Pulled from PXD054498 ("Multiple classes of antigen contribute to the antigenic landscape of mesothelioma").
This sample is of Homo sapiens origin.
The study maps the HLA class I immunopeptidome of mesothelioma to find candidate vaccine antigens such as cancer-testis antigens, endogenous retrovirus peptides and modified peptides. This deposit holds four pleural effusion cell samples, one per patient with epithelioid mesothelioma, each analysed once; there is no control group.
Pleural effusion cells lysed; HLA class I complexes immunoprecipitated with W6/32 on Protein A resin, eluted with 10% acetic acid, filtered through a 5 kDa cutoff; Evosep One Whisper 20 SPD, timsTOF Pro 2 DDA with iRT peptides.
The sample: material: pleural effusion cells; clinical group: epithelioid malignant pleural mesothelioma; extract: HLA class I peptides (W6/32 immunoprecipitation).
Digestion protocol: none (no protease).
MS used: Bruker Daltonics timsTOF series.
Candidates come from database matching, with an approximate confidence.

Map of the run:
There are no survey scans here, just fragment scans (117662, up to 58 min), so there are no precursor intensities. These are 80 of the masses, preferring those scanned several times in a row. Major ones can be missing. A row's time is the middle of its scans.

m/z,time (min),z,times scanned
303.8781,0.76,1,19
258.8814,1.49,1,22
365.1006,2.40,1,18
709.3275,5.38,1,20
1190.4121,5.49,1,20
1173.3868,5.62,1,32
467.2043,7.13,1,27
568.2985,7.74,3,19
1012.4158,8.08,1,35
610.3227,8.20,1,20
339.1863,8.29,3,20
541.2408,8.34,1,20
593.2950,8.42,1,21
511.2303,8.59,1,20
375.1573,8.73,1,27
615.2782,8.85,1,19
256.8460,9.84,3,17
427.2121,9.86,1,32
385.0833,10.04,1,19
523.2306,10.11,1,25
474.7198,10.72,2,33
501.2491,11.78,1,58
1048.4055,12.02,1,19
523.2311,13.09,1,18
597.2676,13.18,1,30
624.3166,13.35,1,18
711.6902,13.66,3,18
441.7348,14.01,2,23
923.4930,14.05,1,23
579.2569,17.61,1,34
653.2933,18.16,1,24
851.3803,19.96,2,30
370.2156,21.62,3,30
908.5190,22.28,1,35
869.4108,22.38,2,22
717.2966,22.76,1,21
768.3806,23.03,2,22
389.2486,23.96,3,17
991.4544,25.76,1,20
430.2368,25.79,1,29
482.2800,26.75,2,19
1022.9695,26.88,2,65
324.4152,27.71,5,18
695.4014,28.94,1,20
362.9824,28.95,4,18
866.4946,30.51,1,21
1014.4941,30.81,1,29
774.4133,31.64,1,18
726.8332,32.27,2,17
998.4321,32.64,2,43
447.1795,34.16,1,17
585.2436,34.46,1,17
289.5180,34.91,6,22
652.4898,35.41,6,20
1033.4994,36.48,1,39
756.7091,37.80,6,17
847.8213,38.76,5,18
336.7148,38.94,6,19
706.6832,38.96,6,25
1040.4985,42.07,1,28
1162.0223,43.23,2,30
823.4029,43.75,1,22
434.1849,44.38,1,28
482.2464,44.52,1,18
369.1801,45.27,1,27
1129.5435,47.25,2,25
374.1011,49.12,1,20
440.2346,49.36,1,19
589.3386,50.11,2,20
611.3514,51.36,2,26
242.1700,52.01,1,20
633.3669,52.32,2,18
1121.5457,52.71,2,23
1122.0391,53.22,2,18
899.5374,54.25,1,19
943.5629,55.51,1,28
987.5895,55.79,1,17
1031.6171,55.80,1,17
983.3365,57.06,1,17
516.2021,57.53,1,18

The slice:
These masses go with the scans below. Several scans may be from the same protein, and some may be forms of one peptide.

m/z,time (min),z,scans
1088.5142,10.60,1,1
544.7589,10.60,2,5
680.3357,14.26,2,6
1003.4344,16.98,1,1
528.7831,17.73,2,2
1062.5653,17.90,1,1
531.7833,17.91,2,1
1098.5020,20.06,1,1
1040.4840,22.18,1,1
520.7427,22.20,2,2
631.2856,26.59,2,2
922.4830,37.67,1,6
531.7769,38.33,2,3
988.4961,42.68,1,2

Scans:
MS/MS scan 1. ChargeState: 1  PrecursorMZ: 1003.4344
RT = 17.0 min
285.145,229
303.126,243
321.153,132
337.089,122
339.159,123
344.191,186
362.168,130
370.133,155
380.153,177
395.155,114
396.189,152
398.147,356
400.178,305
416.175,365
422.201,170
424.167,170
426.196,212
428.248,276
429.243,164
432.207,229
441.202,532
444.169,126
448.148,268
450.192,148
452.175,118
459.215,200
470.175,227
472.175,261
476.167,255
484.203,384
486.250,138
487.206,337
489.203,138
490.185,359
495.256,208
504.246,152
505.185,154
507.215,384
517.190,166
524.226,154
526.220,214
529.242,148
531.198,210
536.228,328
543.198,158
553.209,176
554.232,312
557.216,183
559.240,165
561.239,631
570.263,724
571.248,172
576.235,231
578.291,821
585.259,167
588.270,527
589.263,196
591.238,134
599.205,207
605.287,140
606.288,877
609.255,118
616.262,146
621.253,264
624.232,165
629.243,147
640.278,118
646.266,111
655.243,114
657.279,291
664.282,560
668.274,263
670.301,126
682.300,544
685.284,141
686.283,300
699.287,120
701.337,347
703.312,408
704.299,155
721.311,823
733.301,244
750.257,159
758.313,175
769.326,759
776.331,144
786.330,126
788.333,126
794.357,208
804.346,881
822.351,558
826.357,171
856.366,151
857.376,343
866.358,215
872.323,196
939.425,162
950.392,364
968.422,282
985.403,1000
What each peak is:
mz,ion
985.40,precursor-H2O
804.35,b8-H2O
606.29,b6
721.31,b7
578.29,a6
769.33,y7
664.28,y6-H2O
822.35,b8
682.30,y6
588.27,b6-H2O
703.31,b7-H2O
507.22,b5
490.19,b5-NH3
398.15,y3
536.23,y5-H2O
554.23,y5
400.18,QGVD internal
303.13,SSQ internal
794.36,a8
589.26,b6-NH3
422.20,a4
704.30,b7-NH3
856.37,y8
450.19,b4
489.20,b5-H2O
Possible sequences:
1. FSSQGVDTY [99%]

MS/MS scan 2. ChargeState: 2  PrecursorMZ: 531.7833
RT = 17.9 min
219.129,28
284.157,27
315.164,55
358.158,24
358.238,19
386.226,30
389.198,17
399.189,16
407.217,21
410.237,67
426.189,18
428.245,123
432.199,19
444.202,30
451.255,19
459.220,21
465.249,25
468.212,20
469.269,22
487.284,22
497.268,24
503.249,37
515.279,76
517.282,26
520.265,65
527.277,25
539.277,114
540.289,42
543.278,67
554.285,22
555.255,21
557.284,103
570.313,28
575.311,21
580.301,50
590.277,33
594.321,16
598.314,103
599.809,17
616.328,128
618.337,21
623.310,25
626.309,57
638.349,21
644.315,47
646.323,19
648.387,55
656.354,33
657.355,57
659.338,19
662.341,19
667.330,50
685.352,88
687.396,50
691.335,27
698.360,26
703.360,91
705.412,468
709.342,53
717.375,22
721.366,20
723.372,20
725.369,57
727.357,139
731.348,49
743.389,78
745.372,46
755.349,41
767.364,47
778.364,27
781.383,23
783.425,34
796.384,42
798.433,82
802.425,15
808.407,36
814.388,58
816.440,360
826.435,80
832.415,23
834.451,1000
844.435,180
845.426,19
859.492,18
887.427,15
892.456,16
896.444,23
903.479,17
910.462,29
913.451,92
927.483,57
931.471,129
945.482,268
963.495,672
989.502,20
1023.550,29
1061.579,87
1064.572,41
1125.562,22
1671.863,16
What each peak is:
mz,ion
834.45,y8
963.50,y9
705.41,y7
816.44,y8-H2O
945.48,y9-H2O
844.44,b8
931.47,b9
428.25,EGKI internal
913.45,b9-H2O
826.44,b8-H2O
743.39,b7
515.28,a5
543.28,b5
725.37,b7-H2O
648.39,y6
315.16,EGK internal
687.40,y7-H2O
656.35,b6
444.20,EEGK internal
219.13,y2
358.16,b3
407.22,y4
638.35,b6-H2O
845.43,b8 13C
389.20,y4-H2O
903.48,a9
Possible sequences:
1. VEEGKISTSL [99%]

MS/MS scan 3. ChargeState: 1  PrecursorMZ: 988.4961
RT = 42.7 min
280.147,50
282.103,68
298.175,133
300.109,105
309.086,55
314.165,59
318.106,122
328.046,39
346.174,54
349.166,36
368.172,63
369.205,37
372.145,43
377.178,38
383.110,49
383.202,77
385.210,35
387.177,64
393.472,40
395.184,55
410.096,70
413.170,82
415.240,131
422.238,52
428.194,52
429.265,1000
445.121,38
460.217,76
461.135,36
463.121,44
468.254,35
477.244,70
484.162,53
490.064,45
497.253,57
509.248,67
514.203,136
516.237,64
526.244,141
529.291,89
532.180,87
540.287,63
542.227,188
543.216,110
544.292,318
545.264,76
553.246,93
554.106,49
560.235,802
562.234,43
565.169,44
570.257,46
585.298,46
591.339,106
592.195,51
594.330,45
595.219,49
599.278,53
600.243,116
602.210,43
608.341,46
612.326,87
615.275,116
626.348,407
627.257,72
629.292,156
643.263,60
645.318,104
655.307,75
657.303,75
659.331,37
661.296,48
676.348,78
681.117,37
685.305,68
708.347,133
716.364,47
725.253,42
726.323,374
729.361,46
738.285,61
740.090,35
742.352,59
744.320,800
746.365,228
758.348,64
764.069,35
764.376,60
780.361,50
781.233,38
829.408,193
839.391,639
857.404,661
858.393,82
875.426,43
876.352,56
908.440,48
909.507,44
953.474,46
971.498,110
What each peak is:
mz,ion
429.27,y4
560.24,b5
744.32,b7
857.40,b8
839.39,b8-H2O
726.32,b7-H2O
544.29,y5
746.37,y7
829.41,a8
542.23,b5-H2O
629.29,a6
298.18,PSI internal
318.11,AMD internal
971.50,precursor-NH3
858.39,b8 13C
657.30,b6
314.17,b3
875.43,y8
Possible sequences:
1. IEAMDPSIL [99%]

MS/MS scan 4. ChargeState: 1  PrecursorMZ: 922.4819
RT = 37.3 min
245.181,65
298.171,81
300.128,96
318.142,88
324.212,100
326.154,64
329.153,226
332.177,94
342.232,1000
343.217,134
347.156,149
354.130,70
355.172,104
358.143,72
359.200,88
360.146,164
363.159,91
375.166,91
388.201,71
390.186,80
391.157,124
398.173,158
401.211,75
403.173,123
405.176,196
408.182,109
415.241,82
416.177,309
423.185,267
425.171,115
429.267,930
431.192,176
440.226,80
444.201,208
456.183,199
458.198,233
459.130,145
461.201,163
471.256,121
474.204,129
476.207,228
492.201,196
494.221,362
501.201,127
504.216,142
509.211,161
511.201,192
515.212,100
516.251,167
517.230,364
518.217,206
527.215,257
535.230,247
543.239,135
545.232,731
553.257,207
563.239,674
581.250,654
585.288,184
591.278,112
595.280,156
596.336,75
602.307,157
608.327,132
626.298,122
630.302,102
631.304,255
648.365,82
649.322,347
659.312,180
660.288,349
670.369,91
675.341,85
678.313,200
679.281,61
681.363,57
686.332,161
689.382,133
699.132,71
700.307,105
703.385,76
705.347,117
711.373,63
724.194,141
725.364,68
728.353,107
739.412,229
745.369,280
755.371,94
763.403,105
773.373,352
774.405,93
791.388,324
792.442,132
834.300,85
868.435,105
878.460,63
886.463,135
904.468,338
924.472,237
What each peak is:
mz,ion
342.23,y3
429.27,y4
563.24,b6-H2O
581.25,b6
494.22,b5
773.37,b8-H2O
660.29,b7-H2O
904.47,precursor-H2O
791.39,b8
423.19,b4
476.21,b5-H2O
553.26,a6
678.31,b7
405.18,b4-H2O
347.16,STSA internal
763.40,a8
670.37,y7-H2O
298.17,SPL internal
245.18,y2
Possible sequences:
1. FSTSASPLL [99%]

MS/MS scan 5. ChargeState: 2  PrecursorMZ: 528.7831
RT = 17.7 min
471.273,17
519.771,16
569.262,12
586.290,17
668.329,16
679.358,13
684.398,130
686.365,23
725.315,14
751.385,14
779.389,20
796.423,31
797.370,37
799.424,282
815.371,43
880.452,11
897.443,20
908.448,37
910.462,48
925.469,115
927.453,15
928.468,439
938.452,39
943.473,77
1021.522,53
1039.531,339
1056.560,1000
What each peak is:
mz,ion
1056.56,precursor
928.47,y8
799.42,y7
684.40,y6
925.47,b8
910.46,y8-H2O
908.45,b8-NH3
796.42,b7
779.39,b7-NH3
586.29,b5
471.27,y4
569.26,b5-NH3
Possible sequences:
1. KEDGRPLEL [99%]

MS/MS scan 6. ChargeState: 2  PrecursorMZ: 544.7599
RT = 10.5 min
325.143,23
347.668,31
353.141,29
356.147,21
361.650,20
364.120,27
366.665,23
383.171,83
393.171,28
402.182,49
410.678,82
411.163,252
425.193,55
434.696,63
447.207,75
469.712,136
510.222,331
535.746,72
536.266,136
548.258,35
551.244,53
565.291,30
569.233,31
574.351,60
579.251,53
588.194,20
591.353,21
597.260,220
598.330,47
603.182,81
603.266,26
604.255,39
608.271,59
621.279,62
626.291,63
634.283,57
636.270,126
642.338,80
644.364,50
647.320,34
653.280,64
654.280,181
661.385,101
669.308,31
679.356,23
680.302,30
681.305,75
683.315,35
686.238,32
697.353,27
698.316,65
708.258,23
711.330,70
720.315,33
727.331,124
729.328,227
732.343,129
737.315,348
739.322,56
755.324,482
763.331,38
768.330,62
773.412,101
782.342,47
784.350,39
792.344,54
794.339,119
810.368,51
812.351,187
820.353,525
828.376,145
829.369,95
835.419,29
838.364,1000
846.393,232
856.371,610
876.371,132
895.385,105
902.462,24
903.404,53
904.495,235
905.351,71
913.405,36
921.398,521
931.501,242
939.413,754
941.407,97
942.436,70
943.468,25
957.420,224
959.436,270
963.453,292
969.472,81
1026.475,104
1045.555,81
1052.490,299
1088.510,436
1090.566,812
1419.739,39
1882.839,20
What each peak is:
mz,ion
838.36,b9-H2O
939.41,b10-H2O
856.37,b9
755.32,b8
1088.51,precursor
737.32,b8-H2O
510.22,b5
411.16,b4
957.42,b10
597.26,b6
654.28,b7
828.38,a9
636.27,b7-H2O
727.33,a8
829.37,a9 13C
383.17,a4
535.75,precursor-H2O 2+
626.29,a7
579.25,b6-H2O
902.46,y9
Possible sequences:
1. GESHVSGTTTL [99%]

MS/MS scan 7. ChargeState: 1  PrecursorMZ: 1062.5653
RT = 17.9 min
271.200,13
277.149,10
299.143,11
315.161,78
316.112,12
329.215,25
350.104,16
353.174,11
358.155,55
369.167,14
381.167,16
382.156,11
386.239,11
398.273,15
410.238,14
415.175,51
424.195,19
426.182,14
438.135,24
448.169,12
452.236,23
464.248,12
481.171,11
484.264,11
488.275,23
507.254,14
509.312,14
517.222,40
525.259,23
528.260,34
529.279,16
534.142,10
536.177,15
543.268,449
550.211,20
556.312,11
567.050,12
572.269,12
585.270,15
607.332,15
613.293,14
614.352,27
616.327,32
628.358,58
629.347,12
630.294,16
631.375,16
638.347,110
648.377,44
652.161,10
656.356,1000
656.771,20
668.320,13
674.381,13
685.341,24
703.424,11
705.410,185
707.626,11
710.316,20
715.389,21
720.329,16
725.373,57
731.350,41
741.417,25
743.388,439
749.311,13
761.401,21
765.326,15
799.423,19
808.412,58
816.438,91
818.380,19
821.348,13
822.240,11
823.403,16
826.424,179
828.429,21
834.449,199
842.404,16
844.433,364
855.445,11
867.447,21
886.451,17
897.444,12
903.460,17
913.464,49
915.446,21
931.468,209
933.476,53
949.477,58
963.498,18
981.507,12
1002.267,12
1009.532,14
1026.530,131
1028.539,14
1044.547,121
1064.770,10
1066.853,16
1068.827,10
The same neutral mass as scan 2, in a different charge state and at about the same time. Shared peaks include that scan's b6, b7, b8, b9, y6, y7, y8 and y9.
What each peak is:
mz,ion
656.36,b6
543.27,b5
743.39,b7
844.43,b8
931.47,b9
834.45,y8
705.41,y7
826.42,b8-H2O
1044.55,precursor-H2O
638.35,b6-H2O
816.44,y8-H2O
315.16,EGK internal
628.36,a6
725.37,b7-H2O
358.16,b3
415.18,b4
913.46,b9-H2O
648.38,y6
329.22,KIS internal
525.26,b5-H2O
715.39,a7
963.50,y9
903.46,a9
631.38,y6-NH3
316.11,EEG internal
386.24,GKIS internal
Possible sequences:
1. VEEGKISTSL [99%]

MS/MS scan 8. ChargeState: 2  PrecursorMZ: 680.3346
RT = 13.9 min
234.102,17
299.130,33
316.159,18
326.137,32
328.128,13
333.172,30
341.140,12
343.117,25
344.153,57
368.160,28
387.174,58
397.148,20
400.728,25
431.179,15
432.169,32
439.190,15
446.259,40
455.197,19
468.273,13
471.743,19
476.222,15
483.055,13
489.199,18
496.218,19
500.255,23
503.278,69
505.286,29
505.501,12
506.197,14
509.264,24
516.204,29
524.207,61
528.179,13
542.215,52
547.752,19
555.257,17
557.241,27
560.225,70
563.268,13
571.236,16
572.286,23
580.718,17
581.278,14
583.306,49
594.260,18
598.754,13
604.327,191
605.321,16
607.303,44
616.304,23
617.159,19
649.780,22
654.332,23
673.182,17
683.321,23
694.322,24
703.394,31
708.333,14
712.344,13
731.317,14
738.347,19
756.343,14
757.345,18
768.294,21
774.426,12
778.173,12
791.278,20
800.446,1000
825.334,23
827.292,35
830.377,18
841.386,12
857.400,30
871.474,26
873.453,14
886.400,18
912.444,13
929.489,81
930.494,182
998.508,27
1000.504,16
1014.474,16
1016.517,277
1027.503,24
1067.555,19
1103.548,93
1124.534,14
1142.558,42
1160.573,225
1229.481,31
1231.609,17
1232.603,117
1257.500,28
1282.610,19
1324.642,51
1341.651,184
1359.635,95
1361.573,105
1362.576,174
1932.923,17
What each peak is: no ion series assigned
Possible sequences: no confident match

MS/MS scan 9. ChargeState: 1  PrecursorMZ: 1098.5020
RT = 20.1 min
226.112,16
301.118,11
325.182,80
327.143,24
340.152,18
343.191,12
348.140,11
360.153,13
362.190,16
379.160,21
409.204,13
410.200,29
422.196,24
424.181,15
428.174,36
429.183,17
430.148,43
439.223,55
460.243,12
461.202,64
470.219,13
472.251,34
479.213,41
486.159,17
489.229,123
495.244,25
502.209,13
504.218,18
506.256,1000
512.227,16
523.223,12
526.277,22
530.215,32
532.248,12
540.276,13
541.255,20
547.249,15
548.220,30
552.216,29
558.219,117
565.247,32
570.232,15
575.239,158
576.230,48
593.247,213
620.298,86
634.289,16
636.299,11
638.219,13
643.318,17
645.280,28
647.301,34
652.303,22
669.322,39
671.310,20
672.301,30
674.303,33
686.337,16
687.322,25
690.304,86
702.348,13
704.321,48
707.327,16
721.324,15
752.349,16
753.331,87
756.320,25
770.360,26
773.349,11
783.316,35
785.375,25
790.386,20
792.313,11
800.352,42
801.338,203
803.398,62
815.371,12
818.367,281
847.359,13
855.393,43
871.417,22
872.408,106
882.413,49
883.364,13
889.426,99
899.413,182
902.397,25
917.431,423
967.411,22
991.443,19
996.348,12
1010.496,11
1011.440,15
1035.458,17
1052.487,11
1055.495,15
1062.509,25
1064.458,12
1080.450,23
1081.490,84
What each peak is:
mz,ion
506.26,y4
917.43,b8
818.37,b7
593.25,b5
801.34,b7-NH3
899.41,b8-H2O
575.24,b5-H2O
489.23,y4-NH3
889.43,a8
690.30,b6
620.30,y5
1081.49,precursor-NH3
325.18,PQV internal
461.20,b4-H2O
439.22,NPQV internal
704.32,y6-NH3
576.23,b5-NH3
800.35,b7-H2O
479.21,b4
672.30,b6-H2O
226.11,PQ internal
409.20,y3
Possible sequences:
1. FTETNPQVY [99%]

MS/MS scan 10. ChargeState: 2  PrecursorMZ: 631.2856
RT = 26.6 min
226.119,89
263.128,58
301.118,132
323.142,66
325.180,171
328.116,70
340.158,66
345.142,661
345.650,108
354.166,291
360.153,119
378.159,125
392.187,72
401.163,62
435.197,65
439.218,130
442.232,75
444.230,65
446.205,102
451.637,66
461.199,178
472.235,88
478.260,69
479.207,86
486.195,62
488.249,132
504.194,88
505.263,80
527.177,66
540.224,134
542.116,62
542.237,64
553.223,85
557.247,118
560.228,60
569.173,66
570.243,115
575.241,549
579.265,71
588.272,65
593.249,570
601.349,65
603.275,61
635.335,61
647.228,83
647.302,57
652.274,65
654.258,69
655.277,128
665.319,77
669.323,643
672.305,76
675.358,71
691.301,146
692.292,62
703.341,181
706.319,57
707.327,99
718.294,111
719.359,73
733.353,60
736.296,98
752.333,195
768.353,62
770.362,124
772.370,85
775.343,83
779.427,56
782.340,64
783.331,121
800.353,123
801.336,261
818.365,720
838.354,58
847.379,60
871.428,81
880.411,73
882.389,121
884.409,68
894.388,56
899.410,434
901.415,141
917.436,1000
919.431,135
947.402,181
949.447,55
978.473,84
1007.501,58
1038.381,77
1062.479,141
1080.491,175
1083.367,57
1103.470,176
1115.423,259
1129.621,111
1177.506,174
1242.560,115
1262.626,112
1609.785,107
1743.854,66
Relative to scan 9, the neutral mass is about 163.06 Da heavier. Shared peaks include that scan's b4, b5, b7 and b8. Shifted by that mass: that scan's y4 to 669.32 (y5 here).
What each peak is:
mz,ion
917.44,b8
818.37,b7
345.14,y2
669.32,y5
593.25,b5
575.24,b5-H2O
899.41,b8-H2O
801.34,b7-NH3
461.20,b4-H2O
1080.49,b9
325.18,PQV internal
1062.48,b9-H2O
488.25,PQVY internal
378.16,b3
800.35,b7-H2O
360.15,b3-H2O
226.12,PQ internal
479.21,b4
672.31,b6-H2O
884.41,y7
340.16,NPQ internal
652.27,y5-NH3
Possible sequences:
1. FTETNPQVYY [99%]

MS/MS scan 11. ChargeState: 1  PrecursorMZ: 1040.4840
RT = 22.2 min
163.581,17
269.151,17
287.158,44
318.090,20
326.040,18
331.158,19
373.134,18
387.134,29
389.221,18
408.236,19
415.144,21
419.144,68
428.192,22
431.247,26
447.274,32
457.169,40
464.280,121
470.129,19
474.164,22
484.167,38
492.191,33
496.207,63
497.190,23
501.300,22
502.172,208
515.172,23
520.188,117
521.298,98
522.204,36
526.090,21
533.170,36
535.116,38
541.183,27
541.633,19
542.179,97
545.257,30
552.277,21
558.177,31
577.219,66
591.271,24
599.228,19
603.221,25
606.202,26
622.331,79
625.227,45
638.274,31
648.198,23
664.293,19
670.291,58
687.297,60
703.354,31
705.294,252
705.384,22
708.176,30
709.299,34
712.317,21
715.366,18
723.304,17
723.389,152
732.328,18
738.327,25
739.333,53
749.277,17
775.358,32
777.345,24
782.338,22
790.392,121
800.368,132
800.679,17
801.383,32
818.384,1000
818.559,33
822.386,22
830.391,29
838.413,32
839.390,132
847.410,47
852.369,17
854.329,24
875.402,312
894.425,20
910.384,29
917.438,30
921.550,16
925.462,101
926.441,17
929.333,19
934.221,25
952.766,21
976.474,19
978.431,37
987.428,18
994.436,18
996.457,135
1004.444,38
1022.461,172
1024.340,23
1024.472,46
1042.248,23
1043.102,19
What each peak is:
mz,ion
818.38,b8
875.40,b9
705.29,b7
502.17,b5-H2O
1022.46,precursor-H2O
723.39,y7
800.37,b8-H2O
464.28,y4
790.39,a8
520.19,b5
925.46,y9
521.30,y5
622.33,y6
419.14,b4
577.22,b6
687.30,b7-H2O
847.41,a9
492.19,a5
838.41,y8
801.38,b8-NH3
705.38,y7-H2O
318.09,b3
Possible sequences:
1. DSDTTGKLGF [99%]

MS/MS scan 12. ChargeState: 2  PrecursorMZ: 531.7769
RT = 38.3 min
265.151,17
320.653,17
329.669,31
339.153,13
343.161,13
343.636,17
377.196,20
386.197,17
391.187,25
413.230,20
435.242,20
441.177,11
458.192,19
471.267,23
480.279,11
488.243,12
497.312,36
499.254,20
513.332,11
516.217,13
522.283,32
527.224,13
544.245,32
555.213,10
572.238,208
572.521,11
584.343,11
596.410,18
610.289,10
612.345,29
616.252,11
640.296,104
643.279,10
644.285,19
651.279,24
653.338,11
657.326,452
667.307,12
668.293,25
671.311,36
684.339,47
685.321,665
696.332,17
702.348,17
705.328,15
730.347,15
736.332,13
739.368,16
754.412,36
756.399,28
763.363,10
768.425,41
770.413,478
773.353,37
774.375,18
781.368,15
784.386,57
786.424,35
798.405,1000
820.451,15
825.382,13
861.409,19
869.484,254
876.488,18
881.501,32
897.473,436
What each peak is:
mz,ion
798.41,b7
685.32,b6
770.41,a7
657.33,a6
897.47,b8
869.48,a8
572.24,b5
497.31,RNIL internal
544.25,a5
668.29,b6-NH3
499.25,DRNI internal
458.19,b4
876.49,y7
265.15,y2
343.16,b6 2+
667.31,b6-H2O
555.21,b5-NH3
Possible sequences:
1. GEDRNILVF [99%]

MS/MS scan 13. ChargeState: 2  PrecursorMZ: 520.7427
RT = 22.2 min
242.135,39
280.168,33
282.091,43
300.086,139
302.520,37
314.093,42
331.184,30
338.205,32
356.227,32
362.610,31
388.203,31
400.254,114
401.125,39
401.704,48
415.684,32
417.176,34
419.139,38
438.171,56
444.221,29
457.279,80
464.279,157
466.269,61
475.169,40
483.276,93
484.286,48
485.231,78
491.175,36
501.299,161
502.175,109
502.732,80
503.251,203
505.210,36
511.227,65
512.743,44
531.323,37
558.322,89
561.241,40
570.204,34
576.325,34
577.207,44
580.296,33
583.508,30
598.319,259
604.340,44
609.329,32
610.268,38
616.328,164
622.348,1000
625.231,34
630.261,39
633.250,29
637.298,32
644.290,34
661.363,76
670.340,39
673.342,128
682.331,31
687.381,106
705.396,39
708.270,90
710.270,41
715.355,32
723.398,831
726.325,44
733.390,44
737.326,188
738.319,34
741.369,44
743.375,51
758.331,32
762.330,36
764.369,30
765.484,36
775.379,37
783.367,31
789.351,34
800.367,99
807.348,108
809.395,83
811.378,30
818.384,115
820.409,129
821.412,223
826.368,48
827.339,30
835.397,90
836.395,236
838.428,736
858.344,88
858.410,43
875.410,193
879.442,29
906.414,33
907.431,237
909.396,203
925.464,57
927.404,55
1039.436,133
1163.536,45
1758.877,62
The same neutral mass as scan 11, at another charge and at about the same time. Shared peaks include scan 11's b4, b6, b8, b9, y4, y7, y8 and y9.
What each peak is:
mz,ion
622.35,y6
723.40,y7
838.43,y8
821.41,y8-NH3
875.41,b9
464.28,y4
300.09,b3-H2O
820.41,y8-H2O
818.38,b8
400.25,TGKL internal
502.18,b5-H2O
800.37,b8-H2O
925.46,y9
604.34,y6-H2O
577.21,b6
401.13,b4-H2O
705.40,y7-H2O
419.14,b4
356.23,GKLG internal
Possible sequences:
1. DSDTTGKLGF [99%]

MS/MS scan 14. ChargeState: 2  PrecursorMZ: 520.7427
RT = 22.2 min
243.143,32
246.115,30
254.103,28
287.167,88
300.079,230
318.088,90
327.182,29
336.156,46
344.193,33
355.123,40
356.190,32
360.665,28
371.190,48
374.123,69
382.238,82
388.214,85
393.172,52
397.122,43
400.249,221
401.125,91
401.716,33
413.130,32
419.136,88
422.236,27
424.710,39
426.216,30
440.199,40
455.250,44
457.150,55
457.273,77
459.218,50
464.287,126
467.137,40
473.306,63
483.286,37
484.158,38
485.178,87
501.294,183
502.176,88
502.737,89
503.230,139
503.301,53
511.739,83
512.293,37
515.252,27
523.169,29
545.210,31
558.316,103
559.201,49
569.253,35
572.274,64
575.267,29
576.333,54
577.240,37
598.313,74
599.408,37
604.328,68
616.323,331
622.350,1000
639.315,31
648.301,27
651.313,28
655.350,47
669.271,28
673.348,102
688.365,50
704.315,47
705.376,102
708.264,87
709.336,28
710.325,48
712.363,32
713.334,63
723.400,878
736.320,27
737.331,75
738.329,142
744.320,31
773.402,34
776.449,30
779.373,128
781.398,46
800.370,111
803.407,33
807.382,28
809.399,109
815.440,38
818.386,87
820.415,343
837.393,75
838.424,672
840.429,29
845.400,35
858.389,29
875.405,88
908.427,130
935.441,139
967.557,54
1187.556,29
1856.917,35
The same precursor as scan 13 and at about the same time. Recurring here: scan 13's b4, b8, b9, y4, y6, y7 and y8.
What each peak is:
mz,ion
622.35,y6
723.40,y7
838.42,y8
820.42,y8-H2O
300.08,b3-H2O
400.25,TGKL internal
908.43,y9-NH3
464.29,y4
800.37,b8-H2O
705.38,y7-H2O
401.13,b4-H2O
318.09,b3
875.41,b9
287.17,TGK internal
419.14,b4
502.18,b5-H2O
818.39,b8
388.21,TTGK internal
511.74,precursor-H2O 2+
559.20,b6-H2O
858.39,b9-NH3
Possible sequences:
1. DSDTTGKLGF [99%]

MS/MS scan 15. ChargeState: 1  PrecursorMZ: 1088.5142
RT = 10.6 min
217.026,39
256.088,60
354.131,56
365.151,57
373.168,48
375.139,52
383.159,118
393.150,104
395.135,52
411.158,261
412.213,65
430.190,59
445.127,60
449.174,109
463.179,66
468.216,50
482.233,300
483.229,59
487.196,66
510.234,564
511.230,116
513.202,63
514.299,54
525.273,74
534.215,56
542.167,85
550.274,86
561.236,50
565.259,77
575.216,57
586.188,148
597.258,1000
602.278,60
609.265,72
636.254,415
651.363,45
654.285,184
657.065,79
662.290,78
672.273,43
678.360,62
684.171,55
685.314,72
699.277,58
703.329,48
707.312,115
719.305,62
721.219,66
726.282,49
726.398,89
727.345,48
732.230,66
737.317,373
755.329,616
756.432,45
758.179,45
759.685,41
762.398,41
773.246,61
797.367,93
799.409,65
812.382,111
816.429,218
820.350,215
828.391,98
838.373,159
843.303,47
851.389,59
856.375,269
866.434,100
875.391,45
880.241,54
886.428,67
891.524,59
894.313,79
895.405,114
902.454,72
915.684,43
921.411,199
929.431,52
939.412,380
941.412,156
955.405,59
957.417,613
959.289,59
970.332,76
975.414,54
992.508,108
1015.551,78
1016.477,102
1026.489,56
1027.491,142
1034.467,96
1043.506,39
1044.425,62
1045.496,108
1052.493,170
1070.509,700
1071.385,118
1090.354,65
Same neutral mass as scan 6, at another charge and at about the same time. The peaks in common include scan 6's b4, b5, b6, b7, b8, b9, b10 and y9.
What each peak is:
mz,ion
597.26,b6
1070.51,precursor-H2O
755.33,b8
957.42,b10
510.23,b5
636.25,b7-H2O
939.41,b10-H2O
737.32,b8-H2O
482.23,a5
856.38,b9
411.16,b4
654.29,b7
838.37,b9-H2O
383.16,a4
511.23,b5 13C
828.39,a9
902.45,y9
678.36,y7
483.23,a5 13C
929.43,a10
Possible sequences:
1. GESHVSGTTTL [99%]

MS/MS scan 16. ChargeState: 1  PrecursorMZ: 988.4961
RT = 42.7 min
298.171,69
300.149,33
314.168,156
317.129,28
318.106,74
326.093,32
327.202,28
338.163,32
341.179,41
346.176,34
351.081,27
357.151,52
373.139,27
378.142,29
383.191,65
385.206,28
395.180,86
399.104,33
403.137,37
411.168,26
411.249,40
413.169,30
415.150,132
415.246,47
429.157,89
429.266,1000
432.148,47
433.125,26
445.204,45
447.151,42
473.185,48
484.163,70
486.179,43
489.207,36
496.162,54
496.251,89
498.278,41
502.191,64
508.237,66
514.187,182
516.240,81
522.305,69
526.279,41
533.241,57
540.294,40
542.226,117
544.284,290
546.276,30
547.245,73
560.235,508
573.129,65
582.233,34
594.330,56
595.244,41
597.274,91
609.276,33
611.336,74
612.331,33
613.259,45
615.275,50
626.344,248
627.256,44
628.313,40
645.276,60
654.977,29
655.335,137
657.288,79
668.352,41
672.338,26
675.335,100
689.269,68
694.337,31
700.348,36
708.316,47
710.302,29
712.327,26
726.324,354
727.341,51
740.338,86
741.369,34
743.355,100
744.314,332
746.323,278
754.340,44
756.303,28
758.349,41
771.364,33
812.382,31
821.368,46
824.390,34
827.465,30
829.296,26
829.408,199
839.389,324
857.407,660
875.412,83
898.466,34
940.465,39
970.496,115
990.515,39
The same precursor as scan 3 and at about the same time. Shared peaks include scan 3's b3, b5, b6, b7, b8, y4, y5 and y8.
What each peak is:
mz,ion
429.27,y4
857.41,b8
560.24,b5
744.31,b7
839.39,b8-H2O
544.28,y5
829.41,a8
314.17,b3
542.23,b5-H2O
970.50,precursor-H2O
675.34,y6
875.41,y8
657.29,b6
318.11,AMD internal
298.17,PSI internal
445.20,b4
447.15,EAMD internal
526.28,y5-H2O
411.25,y4-H2O
Possible sequences:
1. IEAMDPSIL [99%]

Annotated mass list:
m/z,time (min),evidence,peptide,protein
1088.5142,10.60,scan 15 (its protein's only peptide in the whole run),GESHVSGTTTL,USP22 (rests on one peptide)
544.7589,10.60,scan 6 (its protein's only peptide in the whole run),GESHVSGTTTL,USP22 (rests on one peptide)
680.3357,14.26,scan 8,unassigned,-
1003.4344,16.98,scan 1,FSSQGVDTY,CSF1R
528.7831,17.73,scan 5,KEDGRPLEL,CSF1R
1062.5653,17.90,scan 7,VEEGKISTSL,XPO1
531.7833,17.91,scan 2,VEEGKISTSL,XPO1
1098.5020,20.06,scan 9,FTETNPQVY,LRP2
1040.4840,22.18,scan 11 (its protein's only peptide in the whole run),DSDTTGKLGF,CAPNS1 (or a close relative) (rests on one peptide)
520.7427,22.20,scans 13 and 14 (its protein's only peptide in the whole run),DSDTTGKLGF,CAPNS1 (or a close relative) (rests on one peptide)
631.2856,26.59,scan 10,FTETNPQVYY,LRP2
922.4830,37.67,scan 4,FSTSASPLL,XPO1
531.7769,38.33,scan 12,GEDRNILVF,LRP2
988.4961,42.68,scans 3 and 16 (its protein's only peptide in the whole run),IEAMDPSIL,NSF (rests on one peptide)

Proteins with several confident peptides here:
- Scans 1 and 5: 2 peptides of Macrophage colony-stimulating factor 1 receptor (CSF1R, P07333). These scans cover residues 715-723 and 744-752 of its 972 residues.
- Scans 2, 4 and 7: 2 peptides of Exportin-1 (XPO1, O14980). These scans cover residues 386-394 and 953-962 of its 1071 residues.
- Scans 9, 10 and 12: 3 peptides of Low-density lipoprotein receptor-related protein 2 (LRP2, P98164). These scans cover residues 630-639 and 4217-4225 of its 4655 residues.